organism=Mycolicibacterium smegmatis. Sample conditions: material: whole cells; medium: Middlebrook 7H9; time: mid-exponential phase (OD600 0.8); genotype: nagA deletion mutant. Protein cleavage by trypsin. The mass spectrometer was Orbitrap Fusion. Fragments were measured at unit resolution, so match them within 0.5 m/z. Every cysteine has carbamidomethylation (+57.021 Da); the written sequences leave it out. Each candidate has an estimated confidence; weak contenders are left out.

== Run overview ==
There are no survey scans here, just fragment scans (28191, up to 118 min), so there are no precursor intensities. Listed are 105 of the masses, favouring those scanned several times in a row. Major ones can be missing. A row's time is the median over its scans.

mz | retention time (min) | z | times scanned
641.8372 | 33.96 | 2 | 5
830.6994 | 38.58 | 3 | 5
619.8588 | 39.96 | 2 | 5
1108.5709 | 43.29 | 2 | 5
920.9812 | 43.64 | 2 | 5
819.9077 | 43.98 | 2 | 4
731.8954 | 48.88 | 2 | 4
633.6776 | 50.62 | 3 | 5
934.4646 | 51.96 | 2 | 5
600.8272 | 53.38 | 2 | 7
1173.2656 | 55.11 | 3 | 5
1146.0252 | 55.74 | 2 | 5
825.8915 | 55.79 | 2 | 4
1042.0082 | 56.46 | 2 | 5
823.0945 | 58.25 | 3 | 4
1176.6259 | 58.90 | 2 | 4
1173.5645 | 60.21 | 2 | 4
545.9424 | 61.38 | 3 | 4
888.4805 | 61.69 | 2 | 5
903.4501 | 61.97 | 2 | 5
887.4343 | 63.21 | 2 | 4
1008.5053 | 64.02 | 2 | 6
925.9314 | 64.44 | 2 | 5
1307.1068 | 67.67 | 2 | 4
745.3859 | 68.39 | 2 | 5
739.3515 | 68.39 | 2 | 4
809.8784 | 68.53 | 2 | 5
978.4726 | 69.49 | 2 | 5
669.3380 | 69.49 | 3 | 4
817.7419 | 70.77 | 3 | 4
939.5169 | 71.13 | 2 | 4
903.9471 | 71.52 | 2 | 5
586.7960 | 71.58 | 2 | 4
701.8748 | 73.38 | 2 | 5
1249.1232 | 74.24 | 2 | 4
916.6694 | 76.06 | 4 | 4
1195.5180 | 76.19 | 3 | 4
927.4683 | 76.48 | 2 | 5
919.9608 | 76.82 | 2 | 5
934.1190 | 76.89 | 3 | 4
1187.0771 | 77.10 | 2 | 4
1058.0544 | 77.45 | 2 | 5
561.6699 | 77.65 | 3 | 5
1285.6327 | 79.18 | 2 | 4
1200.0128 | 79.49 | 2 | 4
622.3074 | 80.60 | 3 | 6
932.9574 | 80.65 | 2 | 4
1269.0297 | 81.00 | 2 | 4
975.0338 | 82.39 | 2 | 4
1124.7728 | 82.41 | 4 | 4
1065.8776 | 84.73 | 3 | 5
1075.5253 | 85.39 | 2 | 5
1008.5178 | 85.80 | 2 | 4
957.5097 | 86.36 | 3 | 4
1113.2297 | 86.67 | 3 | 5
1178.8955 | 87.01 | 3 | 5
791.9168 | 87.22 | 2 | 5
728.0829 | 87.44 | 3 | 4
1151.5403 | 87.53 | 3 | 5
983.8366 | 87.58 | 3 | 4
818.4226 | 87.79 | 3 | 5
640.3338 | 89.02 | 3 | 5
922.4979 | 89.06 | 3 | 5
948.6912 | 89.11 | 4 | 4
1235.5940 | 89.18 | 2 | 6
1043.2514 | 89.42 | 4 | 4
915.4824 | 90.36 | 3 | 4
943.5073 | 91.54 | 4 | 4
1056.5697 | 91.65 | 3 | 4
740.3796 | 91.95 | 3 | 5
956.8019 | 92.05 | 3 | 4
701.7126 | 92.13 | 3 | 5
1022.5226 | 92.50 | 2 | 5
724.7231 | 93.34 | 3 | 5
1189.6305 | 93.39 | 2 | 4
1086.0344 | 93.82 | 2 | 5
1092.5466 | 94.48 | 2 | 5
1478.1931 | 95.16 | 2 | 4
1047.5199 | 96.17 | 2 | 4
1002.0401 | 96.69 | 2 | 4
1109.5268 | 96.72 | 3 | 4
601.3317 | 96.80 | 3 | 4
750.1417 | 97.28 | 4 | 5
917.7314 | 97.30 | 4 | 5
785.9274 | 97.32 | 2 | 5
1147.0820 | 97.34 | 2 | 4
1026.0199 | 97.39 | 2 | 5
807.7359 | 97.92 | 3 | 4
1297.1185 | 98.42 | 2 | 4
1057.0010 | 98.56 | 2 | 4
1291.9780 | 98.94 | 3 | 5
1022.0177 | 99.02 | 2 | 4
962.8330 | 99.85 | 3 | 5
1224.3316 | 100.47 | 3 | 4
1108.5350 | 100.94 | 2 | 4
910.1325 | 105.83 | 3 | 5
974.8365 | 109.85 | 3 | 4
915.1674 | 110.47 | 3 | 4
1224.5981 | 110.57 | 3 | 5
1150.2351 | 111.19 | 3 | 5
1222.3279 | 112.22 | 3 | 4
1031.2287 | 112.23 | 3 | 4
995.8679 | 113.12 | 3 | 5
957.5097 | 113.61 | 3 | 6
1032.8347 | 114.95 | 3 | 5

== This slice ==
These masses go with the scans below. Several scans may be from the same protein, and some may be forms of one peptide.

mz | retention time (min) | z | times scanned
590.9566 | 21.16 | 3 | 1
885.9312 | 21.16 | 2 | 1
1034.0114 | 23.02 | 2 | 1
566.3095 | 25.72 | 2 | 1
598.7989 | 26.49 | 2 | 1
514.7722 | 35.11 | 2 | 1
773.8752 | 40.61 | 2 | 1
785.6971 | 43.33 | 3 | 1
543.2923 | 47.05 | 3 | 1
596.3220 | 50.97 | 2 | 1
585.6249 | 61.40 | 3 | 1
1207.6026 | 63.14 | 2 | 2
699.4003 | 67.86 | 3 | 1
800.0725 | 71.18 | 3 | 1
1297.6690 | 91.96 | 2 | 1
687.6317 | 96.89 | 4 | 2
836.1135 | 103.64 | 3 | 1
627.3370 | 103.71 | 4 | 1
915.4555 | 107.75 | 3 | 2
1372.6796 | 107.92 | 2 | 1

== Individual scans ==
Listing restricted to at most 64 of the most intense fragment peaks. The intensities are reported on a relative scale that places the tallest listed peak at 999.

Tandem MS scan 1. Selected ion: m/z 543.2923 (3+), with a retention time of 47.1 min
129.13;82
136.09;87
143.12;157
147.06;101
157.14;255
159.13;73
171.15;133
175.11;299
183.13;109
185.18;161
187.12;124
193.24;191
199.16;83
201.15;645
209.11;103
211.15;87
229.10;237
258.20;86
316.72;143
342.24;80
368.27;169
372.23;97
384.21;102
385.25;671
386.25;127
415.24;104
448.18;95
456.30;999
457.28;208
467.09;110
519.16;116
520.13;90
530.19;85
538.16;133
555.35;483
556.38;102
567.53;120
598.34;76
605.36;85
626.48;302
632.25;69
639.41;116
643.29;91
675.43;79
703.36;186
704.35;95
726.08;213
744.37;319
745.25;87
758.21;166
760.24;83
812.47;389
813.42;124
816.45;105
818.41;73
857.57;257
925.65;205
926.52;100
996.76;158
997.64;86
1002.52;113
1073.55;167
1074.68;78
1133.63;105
Peak labels: 175.11 y1 +R, 385.25 y3 +PI, 193.24 y3²⁺, 456.30 y4 +A, 555.35 y5 +V, 626.48 y6 +A, 812.47 y8 +GE, 925.65 y9 +L, 996.76 y10 +A, 1133.63 y11 +H, 567.53 y11²⁺, 758.21 y14²⁺ +AM(ox)Y, 185.18 b2 +IA, 632.25 b5 +M(ox)YH, 316.72 b5²⁺, 703.36 b6 +A, 816.45 b7 +L, 1002.52 b9 +GE, 1073.55 b10 +A, 368.27 y3-NH3, 675.43 a6, 157.14 a2 or y1-H2O, 136.09 imm(Y), 386.25 y3 iso1, 457.28 y4 iso1, 556.38 y5 iso1, 704.35 b6 iso1, 813.42 y8 iso1, 926.52 y9 iso1, 997.64 y10 iso1, 1074.68 b10 iso1
Peptide candidates:
- IAM(ox)YHALGEAVAPIR (firm, 99%)
Protein: NAD(P)H dehydrogenase (quinone) (MSMEG_1735, A0QT69)

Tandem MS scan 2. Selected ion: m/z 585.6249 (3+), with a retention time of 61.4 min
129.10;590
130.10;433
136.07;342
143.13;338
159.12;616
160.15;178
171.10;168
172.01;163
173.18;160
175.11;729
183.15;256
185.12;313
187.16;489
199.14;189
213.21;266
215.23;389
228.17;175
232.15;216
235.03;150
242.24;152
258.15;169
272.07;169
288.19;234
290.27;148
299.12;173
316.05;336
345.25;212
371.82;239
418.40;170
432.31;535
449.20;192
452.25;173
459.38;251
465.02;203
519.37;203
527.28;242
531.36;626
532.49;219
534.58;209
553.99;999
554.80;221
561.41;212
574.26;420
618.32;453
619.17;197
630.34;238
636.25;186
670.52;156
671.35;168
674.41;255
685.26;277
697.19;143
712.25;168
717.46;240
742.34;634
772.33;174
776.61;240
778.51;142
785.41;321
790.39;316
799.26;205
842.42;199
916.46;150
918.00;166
Peak labels: 175.11 y1 +R, 288.19 y2 +I, 213.21 y3²⁺ +H, 129.10 b2²⁺ +KQ, 459.38 b4 +DS, 465.02 b9²⁺, 712.25 b7-NH3
Peptide candidates:
- KQDSQAAAQAMAEHIR (good, 95%)
Protein: GntR-family transcriptional regulator (MSMEI_2120, I7FAK8)

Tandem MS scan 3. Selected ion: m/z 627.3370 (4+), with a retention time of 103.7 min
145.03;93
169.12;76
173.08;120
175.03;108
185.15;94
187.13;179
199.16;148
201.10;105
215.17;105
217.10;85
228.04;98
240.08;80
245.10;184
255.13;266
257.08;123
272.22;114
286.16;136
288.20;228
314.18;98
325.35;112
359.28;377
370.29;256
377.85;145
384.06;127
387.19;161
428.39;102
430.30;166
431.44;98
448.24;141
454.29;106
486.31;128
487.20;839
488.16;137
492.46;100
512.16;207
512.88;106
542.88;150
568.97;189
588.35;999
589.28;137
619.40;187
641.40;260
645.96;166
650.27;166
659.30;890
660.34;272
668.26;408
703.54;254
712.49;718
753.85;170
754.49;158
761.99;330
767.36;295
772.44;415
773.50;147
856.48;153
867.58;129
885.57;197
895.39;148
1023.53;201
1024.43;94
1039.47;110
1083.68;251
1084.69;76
Peak labels: 175.03 y1 +R, 272.22 y2 +P, 359.28 y3 +S, 430.30 y4 +A, 487.20 y5 +G, 588.35 y6 +T, 659.30 y7 +A, 772.44 y8 +I, 885.57 y9 +L, 1083.68 y11 +VV, 201.10 b2 +VT, 668.26 b7, 767.36 b8 +V, 895.39 b9 +Q, 448.24 b9²⁺, 1023.53 b10 +Q, 568.97 b11²⁺ +L, 619.40 b12²⁺ +T, 712.49 b14²⁺ +AD, 761.99 b15²⁺ +V, 255.13 y2-NH3, 641.40 y7-H2O, 754.49 y8-H2O, 867.58 y9-H2O, 645.96 b13-H2O²⁺, 703.54 b14-H2O²⁺, 173.08 a2, 488.16 y5 iso1, 589.28 y6 iso1, 660.34 y7 iso1, 773.50 y8 iso1, 1024.43 b10 iso1, 1084.69 y11 iso1
Peptide candidates:
- VTGHDGTVQQLTADVVLIATGASPR (firm, 99%)
Protein: NAD(P)H dehydrogenase (quinone) (MSMEG_1735, A0QT69)

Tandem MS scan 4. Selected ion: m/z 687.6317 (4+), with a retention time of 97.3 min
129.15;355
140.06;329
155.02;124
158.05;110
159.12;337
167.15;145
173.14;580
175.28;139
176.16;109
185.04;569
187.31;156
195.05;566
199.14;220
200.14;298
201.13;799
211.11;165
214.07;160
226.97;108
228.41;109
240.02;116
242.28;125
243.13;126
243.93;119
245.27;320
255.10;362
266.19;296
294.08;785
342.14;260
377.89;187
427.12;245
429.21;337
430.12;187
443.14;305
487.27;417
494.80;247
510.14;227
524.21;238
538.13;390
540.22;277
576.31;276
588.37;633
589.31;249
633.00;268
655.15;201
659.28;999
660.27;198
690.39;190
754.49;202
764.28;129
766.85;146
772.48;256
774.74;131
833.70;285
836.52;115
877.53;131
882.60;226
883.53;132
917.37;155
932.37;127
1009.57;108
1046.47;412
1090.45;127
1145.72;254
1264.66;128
Relative to scan 3, this peptide measures about 241.18 Da heavier. Recurring here: scan 3's y1, y5, y6, y7 and y8. Moved by the same mass, divided by the ion's charge: that scan's b10 to 1264.66 (b12 here), b15²⁺ to 882.60 (b17²⁺ here).
Peak labels: 175.28 y1 +R, 487.27 y5, 588.37 y6 +T, 659.28 y7 +A, 772.48 y8 +I, 836.52 y25³⁺, 242.28 b2 +IK, 1264.66 b12, 633.00 b12²⁺, 882.60 b17²⁺, 932.37 b18²⁺ +V, 158.05 y1-NH3, 342.14 y3-NH3, 214.07 a2, 754.49 y8-H2O or b22³⁺, 589.31 y6 iso1, 660.27 y7 iso1
Peptide candidates:
- IKVTGHDGTVQQLTADVVLIATGASPR (good, 90%)
Protein: NAD(P)H dehydrogenase (quinone) (MSMEG_1735, A0QT69)

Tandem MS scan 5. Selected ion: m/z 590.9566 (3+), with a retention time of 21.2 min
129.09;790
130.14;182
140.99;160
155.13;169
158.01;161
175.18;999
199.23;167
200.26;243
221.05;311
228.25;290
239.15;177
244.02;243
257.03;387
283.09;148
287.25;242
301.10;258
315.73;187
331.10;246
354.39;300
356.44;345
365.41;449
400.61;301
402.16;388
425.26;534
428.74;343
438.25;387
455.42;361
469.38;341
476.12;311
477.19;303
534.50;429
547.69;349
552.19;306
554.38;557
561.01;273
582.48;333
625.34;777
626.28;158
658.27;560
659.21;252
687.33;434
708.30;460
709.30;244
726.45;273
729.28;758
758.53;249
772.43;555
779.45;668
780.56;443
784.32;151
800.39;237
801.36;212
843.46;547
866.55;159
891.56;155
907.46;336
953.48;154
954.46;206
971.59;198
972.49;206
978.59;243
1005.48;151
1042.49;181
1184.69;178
Peak labels: 175.18 y1 +R, 425.26 y3 +HI, 554.38 y4 +E, 625.34 y5 +A, 772.43 y6 +M(ox), 843.46 y7 +A, 971.59 y8 +Q, 1042.49 y9 +A, 1184.69 y11 +AA, 438.25 y12³⁺ +Q, 257.03 b2 +KQ, 129.09 b2²⁺, 658.27 b6, 729.28 b7 +A, 365.41 b7²⁺, 800.39 b8 +A, 400.61 b8²⁺, 158.01 y1-NH3, 953.48 y8-H2O, 954.46 y8-NH3, 239.15 b2-H2O, 626.28 y5 iso1, 659.21 b6 iso1
Peptide candidates:
- KQDSQAAAQAM(ox)AEHIR (firm, 99%)
Protein: GntR-family transcriptional regulator (MSMEI_2120, I7FAK8)

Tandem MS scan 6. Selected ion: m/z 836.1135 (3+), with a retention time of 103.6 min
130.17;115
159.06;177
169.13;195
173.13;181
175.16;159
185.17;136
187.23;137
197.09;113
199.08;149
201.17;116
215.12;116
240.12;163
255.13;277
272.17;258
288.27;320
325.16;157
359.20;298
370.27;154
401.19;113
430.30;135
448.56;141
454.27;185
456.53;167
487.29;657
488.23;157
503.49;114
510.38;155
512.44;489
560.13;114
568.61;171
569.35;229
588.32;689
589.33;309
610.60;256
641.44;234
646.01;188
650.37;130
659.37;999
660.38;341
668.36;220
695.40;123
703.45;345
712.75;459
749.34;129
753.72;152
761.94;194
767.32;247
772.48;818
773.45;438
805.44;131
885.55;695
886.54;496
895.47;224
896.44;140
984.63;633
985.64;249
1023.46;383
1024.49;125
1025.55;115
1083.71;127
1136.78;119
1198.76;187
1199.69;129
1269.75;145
Same neutral mass as scan 3, in a different charge state and at about the same time. Recurring here: scan 3's y3, y4, y5, y6, y7, y8, y9 and y11.
Peak labels: 175.16 y1 +R, 272.17 y2 +P, 359.20 y3 +S, 430.30 y4 +A, 487.29 y5 +G, 588.32 y6 +T, 659.37 y7 +A, 772.48 y8 +I, 885.55 y9 +L, 984.63 y10 +V, 1083.71 y11 +V, 1198.76 y12 +D, 1269.75 y13 +A, 201.17 b2 +VT, 510.38 b5 +GHD, 668.36 b7 +GT, 767.32 b8 +V, 895.47 b9 +Q, 1023.46 b10 +Q, 512.44 b10²⁺, 712.75 b14²⁺, 761.94 b15²⁺ +V, 255.13 y2-NH3, 240.12 b3-H2O, 650.37 b7-H2O, 749.34 b8-H2O, 646.01 b13-H2O²⁺, 703.45 b14-H2O²⁺, 173.13 a2, 488.23 y5 iso1, 589.33 y6 iso1, 660.38 y7 iso1, 773.45 y8 iso1, 886.54 y9 iso1, 896.44 b9 iso1, 985.64 y10 iso1, 1024.49 b10 iso1, 1199.69 y12 iso1
Peptide candidates:
- VTGHDGTVQQLTADVVLIATGASPR (firm, 99%)
Protein: NAD(P)H dehydrogenase (quinone) (MSMEG_1735, A0QT69)

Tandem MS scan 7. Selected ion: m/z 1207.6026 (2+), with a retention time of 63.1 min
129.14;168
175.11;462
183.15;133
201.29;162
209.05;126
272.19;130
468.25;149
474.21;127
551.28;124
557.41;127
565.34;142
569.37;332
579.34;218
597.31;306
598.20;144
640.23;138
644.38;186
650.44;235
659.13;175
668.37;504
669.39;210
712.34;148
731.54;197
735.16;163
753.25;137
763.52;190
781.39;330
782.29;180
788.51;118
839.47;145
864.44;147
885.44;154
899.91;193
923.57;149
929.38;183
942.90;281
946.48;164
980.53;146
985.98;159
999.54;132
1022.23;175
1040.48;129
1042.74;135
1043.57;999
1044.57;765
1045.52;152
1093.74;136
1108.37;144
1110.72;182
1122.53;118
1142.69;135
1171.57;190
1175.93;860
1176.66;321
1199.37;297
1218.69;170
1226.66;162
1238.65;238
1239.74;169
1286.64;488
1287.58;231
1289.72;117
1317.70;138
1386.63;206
Peak labels: 175.11 y1 +R, 474.21 y4 +GLE, 644.38 y6 +GL, 731.54 y7 +S, 946.48 y9 +NT, 1043.57 y10 +P, 1142.69 y11 +V, 1286.64 y13 +GS, 597.31 b6, 668.37 b7 +A, 781.39 b8 +L, 999.54 b21²⁺, 183.15 b2-H2O, 579.34 b6-H2O, 640.23 a7, 569.37 y5-H2O or a6, 598.20 b6 iso1, 669.39 b7 iso1, 782.29 b8 iso1, 1044.57 y10 iso1, 1287.58 y13 iso1
Peptide candidates:
- TVDGSHALM(ox)TVGSVPNTSGLGLER (firm, 99%)
Protein: NAD(P)H dehydrogenase (quinone) (MSMEG_1735, A0QT69)

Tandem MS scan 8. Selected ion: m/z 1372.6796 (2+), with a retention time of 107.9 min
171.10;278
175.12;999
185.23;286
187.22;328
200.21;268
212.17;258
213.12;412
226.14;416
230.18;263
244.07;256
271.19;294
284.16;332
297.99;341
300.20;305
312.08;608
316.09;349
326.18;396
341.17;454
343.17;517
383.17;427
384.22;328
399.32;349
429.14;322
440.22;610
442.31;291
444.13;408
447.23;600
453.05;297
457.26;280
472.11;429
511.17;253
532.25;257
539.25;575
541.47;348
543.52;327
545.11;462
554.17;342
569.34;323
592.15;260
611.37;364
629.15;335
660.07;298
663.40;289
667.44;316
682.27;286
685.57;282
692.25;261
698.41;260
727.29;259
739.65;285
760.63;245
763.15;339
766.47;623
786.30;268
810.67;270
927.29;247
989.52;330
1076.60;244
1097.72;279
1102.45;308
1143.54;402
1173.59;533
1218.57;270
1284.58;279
Peak labels: 175.12 y1 +R, 447.23 y4 +NSA, 989.52 y9, 1102.45 y10 +I, 1173.59 y11 +A, 343.17 b4, 440.22 b5-H2O, 539.25 b6-H2O
Peptide candidates:
- SGTPDVAGVVAM(ox)ATAAGVAIENLADNSAR (good, 90%)
Protein: cysteine desulfurase (iscS, I7FZU0)

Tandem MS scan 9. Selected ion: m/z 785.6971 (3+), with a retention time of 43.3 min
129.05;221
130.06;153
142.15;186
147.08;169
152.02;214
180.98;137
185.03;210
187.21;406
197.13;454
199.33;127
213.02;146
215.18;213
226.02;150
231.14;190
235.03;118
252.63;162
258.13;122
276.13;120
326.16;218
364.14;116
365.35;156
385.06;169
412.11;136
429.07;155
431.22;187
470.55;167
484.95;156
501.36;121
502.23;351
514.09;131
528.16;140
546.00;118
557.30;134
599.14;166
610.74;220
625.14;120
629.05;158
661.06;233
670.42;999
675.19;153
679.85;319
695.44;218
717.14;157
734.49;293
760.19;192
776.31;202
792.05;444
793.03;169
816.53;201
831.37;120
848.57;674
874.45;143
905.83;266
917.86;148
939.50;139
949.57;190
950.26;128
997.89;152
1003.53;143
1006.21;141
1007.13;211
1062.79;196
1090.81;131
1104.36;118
Peak labels: 147.08 y1 +K, 776.31 y6, 1003.53 y8 +AR, 502.23 y8²⁺, 661.06 y11²⁺ +TTD, 734.49 y12²⁺ +F, 792.05 y13²⁺ +D, 848.57 y14²⁺ +L, 905.83 y15²⁺ +D, 949.57 y16²⁺ +S, 215.18 b2 +LT, 258.13 y2-NH3, 197.13 b2-H2O, 326.16 b3-H2O, 187.21 a2
Peptide candidates:
- LTENSDLDFTTDARPEQM(ox)QK (firm, 99%)
Protein: Poly(A) polymerase PcnA (pcnB, I7GBZ5)

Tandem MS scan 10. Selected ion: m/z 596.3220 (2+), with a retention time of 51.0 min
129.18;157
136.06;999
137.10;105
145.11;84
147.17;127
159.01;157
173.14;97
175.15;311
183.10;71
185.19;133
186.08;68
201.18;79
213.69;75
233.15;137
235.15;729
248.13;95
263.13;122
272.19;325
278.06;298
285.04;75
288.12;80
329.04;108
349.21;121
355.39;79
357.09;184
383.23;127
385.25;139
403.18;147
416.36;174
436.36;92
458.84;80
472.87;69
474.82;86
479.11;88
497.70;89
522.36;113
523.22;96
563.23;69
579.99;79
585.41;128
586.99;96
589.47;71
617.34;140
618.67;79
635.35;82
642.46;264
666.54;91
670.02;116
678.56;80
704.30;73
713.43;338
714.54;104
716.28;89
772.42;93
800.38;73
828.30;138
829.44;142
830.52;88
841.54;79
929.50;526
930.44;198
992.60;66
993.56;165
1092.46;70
Peak labels: 175.15 y1 +R, 585.41 y5, 642.46 y6 +G, 713.43 y7 +A, 929.50 y9 +TD, 263.13 b2 +YV, 479.11 b4 +TD, 704.30 b7 +AGP, 800.38 b8-NH3, 235.15 a2, 714.54 y7 iso1
Peptide candidates:
- YVTDAGPLLSR (firm, 99%)
Protein: Poly(A) polymerase PcnA (pcnB, I7GBZ5)

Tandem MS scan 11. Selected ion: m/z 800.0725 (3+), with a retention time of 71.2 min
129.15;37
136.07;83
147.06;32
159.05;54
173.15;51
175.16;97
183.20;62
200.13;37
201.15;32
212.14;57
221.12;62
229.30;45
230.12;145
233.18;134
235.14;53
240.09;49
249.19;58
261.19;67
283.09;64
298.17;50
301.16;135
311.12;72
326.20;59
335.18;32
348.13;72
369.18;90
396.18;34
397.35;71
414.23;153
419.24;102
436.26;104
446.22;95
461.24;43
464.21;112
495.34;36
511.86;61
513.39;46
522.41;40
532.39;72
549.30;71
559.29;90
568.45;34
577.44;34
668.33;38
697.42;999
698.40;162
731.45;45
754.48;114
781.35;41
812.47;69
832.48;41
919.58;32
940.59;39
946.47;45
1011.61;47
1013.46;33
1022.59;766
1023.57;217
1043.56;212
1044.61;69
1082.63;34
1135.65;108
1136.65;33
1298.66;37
Compared with scan 7, this peptide measures about 15.99 Da lighter. Recurring here: that scan's b7, b8, y1, y7, y9 and y10.
Peak labels: 175.16 y1 +R, 731.45 y7, 832.48 y8 +T, 946.47 y9 +N, 1043.56 y10 +P, 522.41 y10²⁺, 668.33 b7, 781.35 b8 +L, 183.20 b2-H2O, 298.17 b3-H2O, 173.15 a2, 1044.61 y10 iso1
Peptide candidates:
- TVDGSHALMTVGSVPNTSGLGLER (good, 90%)
Protein: NAD(P)H dehydrogenase (quinone) (MSMEG_1735, A0QT69)

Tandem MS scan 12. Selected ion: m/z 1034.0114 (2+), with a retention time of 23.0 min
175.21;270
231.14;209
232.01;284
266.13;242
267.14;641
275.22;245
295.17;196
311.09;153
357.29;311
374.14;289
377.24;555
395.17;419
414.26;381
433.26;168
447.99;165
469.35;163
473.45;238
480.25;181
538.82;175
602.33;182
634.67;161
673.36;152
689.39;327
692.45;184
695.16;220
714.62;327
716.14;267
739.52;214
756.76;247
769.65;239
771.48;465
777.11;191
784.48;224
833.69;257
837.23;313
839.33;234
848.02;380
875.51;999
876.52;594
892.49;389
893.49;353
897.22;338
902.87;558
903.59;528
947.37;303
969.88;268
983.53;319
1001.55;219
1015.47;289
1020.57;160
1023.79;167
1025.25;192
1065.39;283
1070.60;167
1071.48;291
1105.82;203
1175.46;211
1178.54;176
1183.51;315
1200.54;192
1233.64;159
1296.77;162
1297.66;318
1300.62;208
Peak labels: 275.22 y3 +GAK, 374.14 y4 +V, 473.45 y5 +V, 602.33 y6 +E, 739.52 y7 +H, 837.23 y16²⁺, 969.88 y18²⁺ +HE, 266.13 b2 +KH, 395.17 b3 +E, 377.24 b3-H2O, 1300.62 a12, 1025.25 parent-H2O²⁺
Peptide candidates:
- KHEPDGGVSFHHHEVVGAK (firm, 99%)
Protein: Poly(A) polymerase PcnA (pcnB, I7GBZ5)

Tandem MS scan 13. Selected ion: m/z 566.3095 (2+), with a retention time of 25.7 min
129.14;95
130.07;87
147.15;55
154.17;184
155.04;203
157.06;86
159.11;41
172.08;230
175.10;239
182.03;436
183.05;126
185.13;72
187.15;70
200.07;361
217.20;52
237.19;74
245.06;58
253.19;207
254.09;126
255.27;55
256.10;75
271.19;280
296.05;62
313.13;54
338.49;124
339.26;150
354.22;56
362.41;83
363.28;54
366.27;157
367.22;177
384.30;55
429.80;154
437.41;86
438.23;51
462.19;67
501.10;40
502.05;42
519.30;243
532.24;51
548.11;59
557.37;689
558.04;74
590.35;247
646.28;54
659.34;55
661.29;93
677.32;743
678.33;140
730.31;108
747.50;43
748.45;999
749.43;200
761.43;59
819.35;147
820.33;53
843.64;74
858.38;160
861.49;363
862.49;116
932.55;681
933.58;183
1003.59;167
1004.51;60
Peak labels: 175.10 y1 +R, 462.19 y4 +TVS, 519.30 y5 +G, 590.35 y6 +A, 677.32 y7 +S, 339.26 y7²⁺, 748.45 y8 +A, 861.49 y9 +L, 932.55 y10 +A, 1003.59 y11 +A, 200.07 b2 +QA, 271.19 b3 +A, 384.30 b4 +L, 157.06 y1-H2O, 245.06 y2-NH3, 659.34 y7-H2O, 182.03 b2-H2O, 253.19 b3-H2O, 366.27 b4-H2O, 367.22 b4-NH3, 437.41 b5-H2O, 172.08 a2, 557.37 parent-H2O²⁺, 678.33 y7 iso1, 749.43 y8 iso1, 862.49 y9 iso1, 933.58 y10 iso1, 1004.51 y11 iso1
Peptide candidates:
- QAALASAGTVSR (firm, 99%)
Protein: cysteine desulfurase (iscS, I7FZU0)

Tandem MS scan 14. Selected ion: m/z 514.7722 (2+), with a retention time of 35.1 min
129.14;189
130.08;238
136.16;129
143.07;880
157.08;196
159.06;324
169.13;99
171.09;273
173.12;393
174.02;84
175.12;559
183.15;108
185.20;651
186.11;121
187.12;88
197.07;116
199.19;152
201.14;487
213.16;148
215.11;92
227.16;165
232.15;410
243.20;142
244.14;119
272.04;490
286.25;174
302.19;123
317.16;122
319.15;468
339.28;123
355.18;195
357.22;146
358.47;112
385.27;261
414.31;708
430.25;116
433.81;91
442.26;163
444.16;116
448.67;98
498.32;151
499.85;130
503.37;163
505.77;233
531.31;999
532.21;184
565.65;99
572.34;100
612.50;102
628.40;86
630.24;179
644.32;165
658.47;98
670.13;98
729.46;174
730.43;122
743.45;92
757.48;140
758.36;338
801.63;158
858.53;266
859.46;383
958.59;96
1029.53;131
Peak labels: 175.12 y1 +R, 319.15 y3 +GS, 531.31 y5 +PD, 644.32 y6 +I, 757.48 y7 +L, 143.07 b2 +AA, 272.04 b3 +E, 385.27 b4 +L, 498.32 b5 +I, 157.08 y1-H2O, 302.19 y3-NH3, 357.22 a4, 505.77 parent-H2O²⁺, 532.21 y5 iso1
Peptide candidates:
- AAELIPDGSR (firm, 99%)
Protein: Uncharacterized protein (MSMEG_4738, A0R1F9)

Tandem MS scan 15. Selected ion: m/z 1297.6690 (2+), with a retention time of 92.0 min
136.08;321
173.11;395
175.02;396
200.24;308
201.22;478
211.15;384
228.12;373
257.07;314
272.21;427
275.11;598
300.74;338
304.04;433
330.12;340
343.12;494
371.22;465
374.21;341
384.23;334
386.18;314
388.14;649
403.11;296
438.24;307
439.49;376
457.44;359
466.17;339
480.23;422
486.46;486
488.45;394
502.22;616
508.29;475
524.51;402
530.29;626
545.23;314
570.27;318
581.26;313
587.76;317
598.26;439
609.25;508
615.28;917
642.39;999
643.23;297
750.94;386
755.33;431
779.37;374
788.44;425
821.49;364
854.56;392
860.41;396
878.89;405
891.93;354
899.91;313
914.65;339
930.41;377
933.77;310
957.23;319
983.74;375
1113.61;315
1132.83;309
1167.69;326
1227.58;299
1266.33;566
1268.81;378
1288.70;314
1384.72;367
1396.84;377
Peak labels: 175.02 y1 +R, 304.04 y2 +E, 403.11 y3 +V, 545.23 y5 +AA, 642.39 y6 +P, 755.33 y7 +L, 854.56 y8 +V, 983.74 y9 +E, 1167.69 y11 +AL, 1268.81 y12 +T, 201.22 b2 +LS, 371.22 b4 +LG, 508.29 b5 +H, 609.25 b6 +T, 779.37 b8-H2O, 173.11 a2, 1288.70 parent-H2O²⁺, 643.23 y6 iso1
Peptide candidates:
- LSLGHTSTEADVDTALEVLPAAVER (firm, 99%)
Protein: cysteine desulfurase (iscS, I7FZU0)

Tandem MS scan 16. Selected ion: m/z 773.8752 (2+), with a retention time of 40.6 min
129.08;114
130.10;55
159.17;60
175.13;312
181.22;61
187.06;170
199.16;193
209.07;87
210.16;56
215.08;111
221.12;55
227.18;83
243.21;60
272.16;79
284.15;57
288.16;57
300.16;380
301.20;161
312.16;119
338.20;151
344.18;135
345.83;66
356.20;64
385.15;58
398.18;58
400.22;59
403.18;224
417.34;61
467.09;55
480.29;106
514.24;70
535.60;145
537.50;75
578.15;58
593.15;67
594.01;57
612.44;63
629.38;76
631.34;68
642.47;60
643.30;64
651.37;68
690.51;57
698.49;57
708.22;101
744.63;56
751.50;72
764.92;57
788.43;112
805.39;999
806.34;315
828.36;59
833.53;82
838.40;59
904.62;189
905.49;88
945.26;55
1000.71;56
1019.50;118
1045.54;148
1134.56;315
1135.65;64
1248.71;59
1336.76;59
Peak labels: 175.13 y1 +R, 312.16 y2 +H, 651.37 y5 +MAH, 708.22 y6 +G, 805.39 y7 +P, 403.18 y7²⁺, 904.62 y8 +V, 1019.50 y9 +D, 1134.56 y10 +D, 187.06 b2 +GE, 300.16 b3 +L, 643.30 b6 +IDD, 788.43 y7-NH3, 159.17 a2, 272.16 a3, 385.15 a4, 764.92 parent-H2O²⁺, 806.34 y7 iso1, 905.49 y8 iso1, 1135.65 y10 iso1
Peptide candidates:
- GELIDDVPGMAHHR (firm, 99%)
Protein: NAD(P)H dehydrogenase (quinone) (MSMEG_1735, A0QT69)

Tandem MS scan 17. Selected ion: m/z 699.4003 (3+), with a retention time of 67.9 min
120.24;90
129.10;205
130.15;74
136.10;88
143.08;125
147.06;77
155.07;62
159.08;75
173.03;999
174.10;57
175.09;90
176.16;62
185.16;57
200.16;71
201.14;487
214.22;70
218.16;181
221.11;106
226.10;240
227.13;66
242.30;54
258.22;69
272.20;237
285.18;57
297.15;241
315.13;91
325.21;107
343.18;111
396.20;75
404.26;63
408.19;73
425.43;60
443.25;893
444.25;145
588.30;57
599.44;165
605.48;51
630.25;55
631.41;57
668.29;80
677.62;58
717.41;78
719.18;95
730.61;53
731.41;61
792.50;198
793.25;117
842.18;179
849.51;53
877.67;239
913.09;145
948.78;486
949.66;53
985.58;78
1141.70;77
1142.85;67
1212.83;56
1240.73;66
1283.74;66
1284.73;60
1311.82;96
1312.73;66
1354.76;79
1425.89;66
Peak labels: 147.06 y1 +K, 218.16 y2 +A, 443.25 y4 +PQ, 599.44 y6 +GV, 668.29 y13²⁺, 719.18 y14²⁺ +T, 792.50 y15²⁺ +F, 842.18 y16²⁺ +V, 877.67 y17²⁺ +A, 913.09 y18²⁺ +A, 948.78 y19²⁺ +A, 201.14 b2 +TV, 272.20 b3 +A, 343.18 b4 +A, 129.10 y1-H2O, 200.16 y2-H2O, 325.21 b4-H2O, 396.20 b5-H2O, 173.03 a2, 315.13 a4, 120.24 imm(F), 444.25 y4 iso1
Peptide candidates:
- TVAAAVFTRPEIAAVGVPQAK (firm, 99%)
Protein: NAD(P)H dehydrogenase (quinone) (MSMEG_1735, A0QT69)

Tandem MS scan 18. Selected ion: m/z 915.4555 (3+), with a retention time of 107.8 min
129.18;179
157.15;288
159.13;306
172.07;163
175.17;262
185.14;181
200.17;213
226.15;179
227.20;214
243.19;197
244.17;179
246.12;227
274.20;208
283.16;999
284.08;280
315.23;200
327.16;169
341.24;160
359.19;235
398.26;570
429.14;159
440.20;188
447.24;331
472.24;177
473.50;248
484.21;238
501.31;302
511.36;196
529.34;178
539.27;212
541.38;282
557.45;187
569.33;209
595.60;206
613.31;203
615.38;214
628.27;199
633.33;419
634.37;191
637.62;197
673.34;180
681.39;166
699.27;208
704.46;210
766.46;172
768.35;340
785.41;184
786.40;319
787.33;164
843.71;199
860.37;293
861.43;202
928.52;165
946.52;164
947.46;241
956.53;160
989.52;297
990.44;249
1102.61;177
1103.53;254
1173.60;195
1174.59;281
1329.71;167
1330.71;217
Same neutral mass as scan 8, in a different charge state and at about the same time. The peaks in common include scan 8's y1, y4, y9, y10 and y11.
Peak labels: 175.17 y1 +R, 447.24 y4 +NSA, 633.33 y6 +AD, 860.37 y8 +NL, 989.52 y9 +E, 1102.61 y10 +I, 1173.60 y11 +A, 1329.71 y13 +GV, 628.27 b7, 637.62 b14²⁺, 786.40 b18²⁺, 157.15 y1-H2O, 440.20 b5-H2O, 539.27 b6-H2O, 766.46 b9-H2O, 246.12 y2 or b3, 634.37 y6 iso1, 861.43 y8 iso1
Peptide candidates:
- SGTPDVAGVVAM(ox)ATAAGVAIENLADNSAR (good, 90%)
Protein: cysteine desulfurase (iscS, I7FZU0)

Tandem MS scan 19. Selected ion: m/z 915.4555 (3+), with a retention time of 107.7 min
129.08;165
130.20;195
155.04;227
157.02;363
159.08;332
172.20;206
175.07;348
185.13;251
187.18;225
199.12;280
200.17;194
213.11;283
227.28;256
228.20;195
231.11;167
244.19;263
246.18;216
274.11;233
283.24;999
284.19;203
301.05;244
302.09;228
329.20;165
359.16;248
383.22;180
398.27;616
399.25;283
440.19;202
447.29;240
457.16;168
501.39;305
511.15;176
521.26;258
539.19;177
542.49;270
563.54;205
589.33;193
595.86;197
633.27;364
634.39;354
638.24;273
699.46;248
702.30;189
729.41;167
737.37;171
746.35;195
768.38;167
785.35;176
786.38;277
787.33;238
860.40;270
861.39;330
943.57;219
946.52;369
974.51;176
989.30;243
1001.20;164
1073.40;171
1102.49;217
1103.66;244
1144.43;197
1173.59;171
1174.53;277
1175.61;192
The same precursor as scan 18 and at about the same time. Shared peaks include scan 18's b18²⁺, y1, y4, y6, y8, y9, y10 and y11.
Peak labels: 175.07 y1 +R, 447.29 y4 +NSA, 633.27 y6 +AD, 746.35 y7 +L, 860.40 y8 +N, 989.30 y9 +E, 1102.49 y10 +I, 1173.59 y11 +A, 786.38 b18²⁺, 157.02 y1-H2O, 729.41 y7-NH3, 440.19 b5-H2O, 539.19 b6-H2O, 699.46 b16-H2O²⁺, 246.18 y2 or b3, 1144.43 y24²⁺ or a13
Peptide candidates:
- SGTPDVAGVVAM(ox)ATAAGVAIENLADNSAR (good, 90%)
Protein: cysteine desulfurase (iscS, I7FZU0)

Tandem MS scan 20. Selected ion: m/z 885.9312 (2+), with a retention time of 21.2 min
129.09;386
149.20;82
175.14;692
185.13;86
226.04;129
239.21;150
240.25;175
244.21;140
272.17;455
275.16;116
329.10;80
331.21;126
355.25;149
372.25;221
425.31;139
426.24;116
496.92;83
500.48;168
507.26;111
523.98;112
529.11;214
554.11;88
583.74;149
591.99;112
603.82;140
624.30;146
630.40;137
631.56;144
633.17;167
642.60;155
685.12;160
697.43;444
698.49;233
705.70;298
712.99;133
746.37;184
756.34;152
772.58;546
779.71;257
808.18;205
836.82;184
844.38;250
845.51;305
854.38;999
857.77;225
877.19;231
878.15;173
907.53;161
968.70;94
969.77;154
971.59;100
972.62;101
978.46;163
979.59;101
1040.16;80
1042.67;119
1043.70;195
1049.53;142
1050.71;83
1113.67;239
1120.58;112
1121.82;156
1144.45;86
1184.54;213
The same neutral mass as scan 5, in a different charge state and at about the same time. The peaks in common include scan 5's y1, y3, y4, y6, y8, y9 and y11.
Peak labels: 175.14 y1 +R, 425.31 y3 +HI, 554.11 y4 +E, 772.58 y6 +M(ox)A, 971.59 y8 +QA, 1042.67 y9 +A, 1113.67 y10 +A, 1184.54 y11 +A, 372.25 b3 +KQD, 239.21 b2-H2O, 240.25 b2-NH3, 355.25 b3-NH3, 630.40 a6, 877.19 parent-H2O²⁺
Peptide candidates:
- KQDSQAAAQAM(ox)AEHIR (firm, 99%)
Protein: GntR-family transcriptional regulator (MSMEI_2120, I7FAK8)

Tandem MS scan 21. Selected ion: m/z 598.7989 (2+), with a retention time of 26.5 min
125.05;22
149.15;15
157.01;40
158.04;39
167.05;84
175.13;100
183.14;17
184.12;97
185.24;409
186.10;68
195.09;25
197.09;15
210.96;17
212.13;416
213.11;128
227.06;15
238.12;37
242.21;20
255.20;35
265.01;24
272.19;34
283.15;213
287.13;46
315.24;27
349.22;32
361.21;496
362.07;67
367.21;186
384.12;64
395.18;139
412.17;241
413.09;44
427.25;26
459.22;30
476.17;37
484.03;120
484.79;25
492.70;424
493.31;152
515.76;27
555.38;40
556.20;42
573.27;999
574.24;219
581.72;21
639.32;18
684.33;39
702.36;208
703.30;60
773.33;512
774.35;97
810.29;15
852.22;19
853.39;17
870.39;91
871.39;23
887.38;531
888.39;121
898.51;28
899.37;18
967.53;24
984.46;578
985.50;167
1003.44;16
Peak labels: 175.13 y1 +R, 361.21 y3 +GE, 476.17 y4 +D, 573.27 y5 +P, 702.36 y6 +E, 773.33 y7 +A, 887.38 y8 +N, 984.46 y9 +P, 492.70 y9²⁺, 157.01 y1-H2O, 459.22 y4-NH3, 555.38 y5-H2O, 556.20 y5-NH3, 684.33 y6-H2O, 870.39 y8-NH3, 195.09 b2-H2O, 185.24 a2, 362.07 y3 iso1, 574.24 y5 iso1, 774.35 y7 iso1, 871.39 y8-NH3 iso1, 888.39 y8 iso1, 985.50 y9 iso1
Peptide candidates:
- VLPNAEPDGER (firm, 99%)
Protein: NAD(P)H dehydrogenase (quinone) (MSMEG_1735, A0QT69)

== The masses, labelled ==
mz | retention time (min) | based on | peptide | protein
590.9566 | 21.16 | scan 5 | KQDSQAAAQAM(ox)AEHIR | GntR-family transcriptional regulator (I7FAK8)
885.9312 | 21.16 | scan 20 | KQDSQAAAQAM(ox)AEHIR | GntR-family transcriptional regulator (I7FAK8)
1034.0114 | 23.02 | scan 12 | KHEPDGGVSFHHHEVVGAK | pcnB
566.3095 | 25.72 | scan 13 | QAALASAGTVSR | iscS
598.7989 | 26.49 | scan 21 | VLPNAEPDGER | NAD(P)H dehydrogenase (quinone) (A0QT69)
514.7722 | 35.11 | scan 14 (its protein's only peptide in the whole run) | AAELIPDGSR | Uncharacterized protein (A0R1F9) (rests on one peptide)
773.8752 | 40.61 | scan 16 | GELIDDVPGMAHHR | NAD(P)H dehydrogenase (quinone) (A0QT69)
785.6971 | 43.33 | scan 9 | LTENSDLDFTTDARPEQM(ox)QK | pcnB
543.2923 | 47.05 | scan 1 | IAM(ox)YHALGEAVAPIR | NAD(P)H dehydrogenase (quinone) (A0QT69)
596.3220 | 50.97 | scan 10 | YVTDAGPLLSR | pcnB
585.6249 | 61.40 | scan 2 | KQDSQAAAQAMAEHIR | GntR-family transcriptional regulator (I7FAK8)
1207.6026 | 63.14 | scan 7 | TVDGSHALM(ox)TVGSVPNTSGLGLER | NAD(P)H dehydrogenase (quinone) (A0QT69)
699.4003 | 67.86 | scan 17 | TVAAAVFTRPEIAAVGVPQAK | NAD(P)H dehydrogenase (quinone) (A0QT69)
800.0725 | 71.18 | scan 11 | TVDGSHALMTVGSVPNTSGLGLER | NAD(P)H dehydrogenase (quinone) (A0QT69)
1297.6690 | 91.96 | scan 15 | LSLGHTSTEADVDTALEVLPAAVER | iscS
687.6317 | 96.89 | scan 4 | IKVTGHDGTVQQLTADVVLIATGASPR | NAD(P)H dehydrogenase (quinone) (A0QT69)
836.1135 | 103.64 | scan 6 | VTGHDGTVQQLTADVVLIATGASPR | NAD(P)H dehydrogenase (quinone) (A0QT69)
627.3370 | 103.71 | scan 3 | VTGHDGTVQQLTADVVLIATGASPR | NAD(P)H dehydrogenase (quinone) (A0QT69)
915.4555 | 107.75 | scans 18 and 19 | SGTPDVAGVVAM(ox)ATAAGVAIENLADNSAR | iscS
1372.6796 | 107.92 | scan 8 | SGTPDVAGVVAM(ox)ATAAGVAIENLADNSAR | iscS

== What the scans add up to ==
- Scans 1, 3, 4, 6, 7, 11, 16, 17 and 21: 7 peptides of NAD(P)H dehydrogenase (quinone) (MSMEG_1735, A0QT69). These scans cover residues 117-168, 265-288, 334-348 and 351-371 of its 471 residues.
- Scans 8, 13, 15, 18 and 19: 3 peptides of cysteine desulfurase (iscS, I7FZU0). These scans cover residues 248-276, 366-390 and 393-404 of its 404 residues.
- Scans 9, 10 and 12: 3 peptides of Poly(A) polymerase PcnA (pcnB, I7GBZ5). These scans cover residues 54-73, 309-327 and 372-382 of its 480 residues.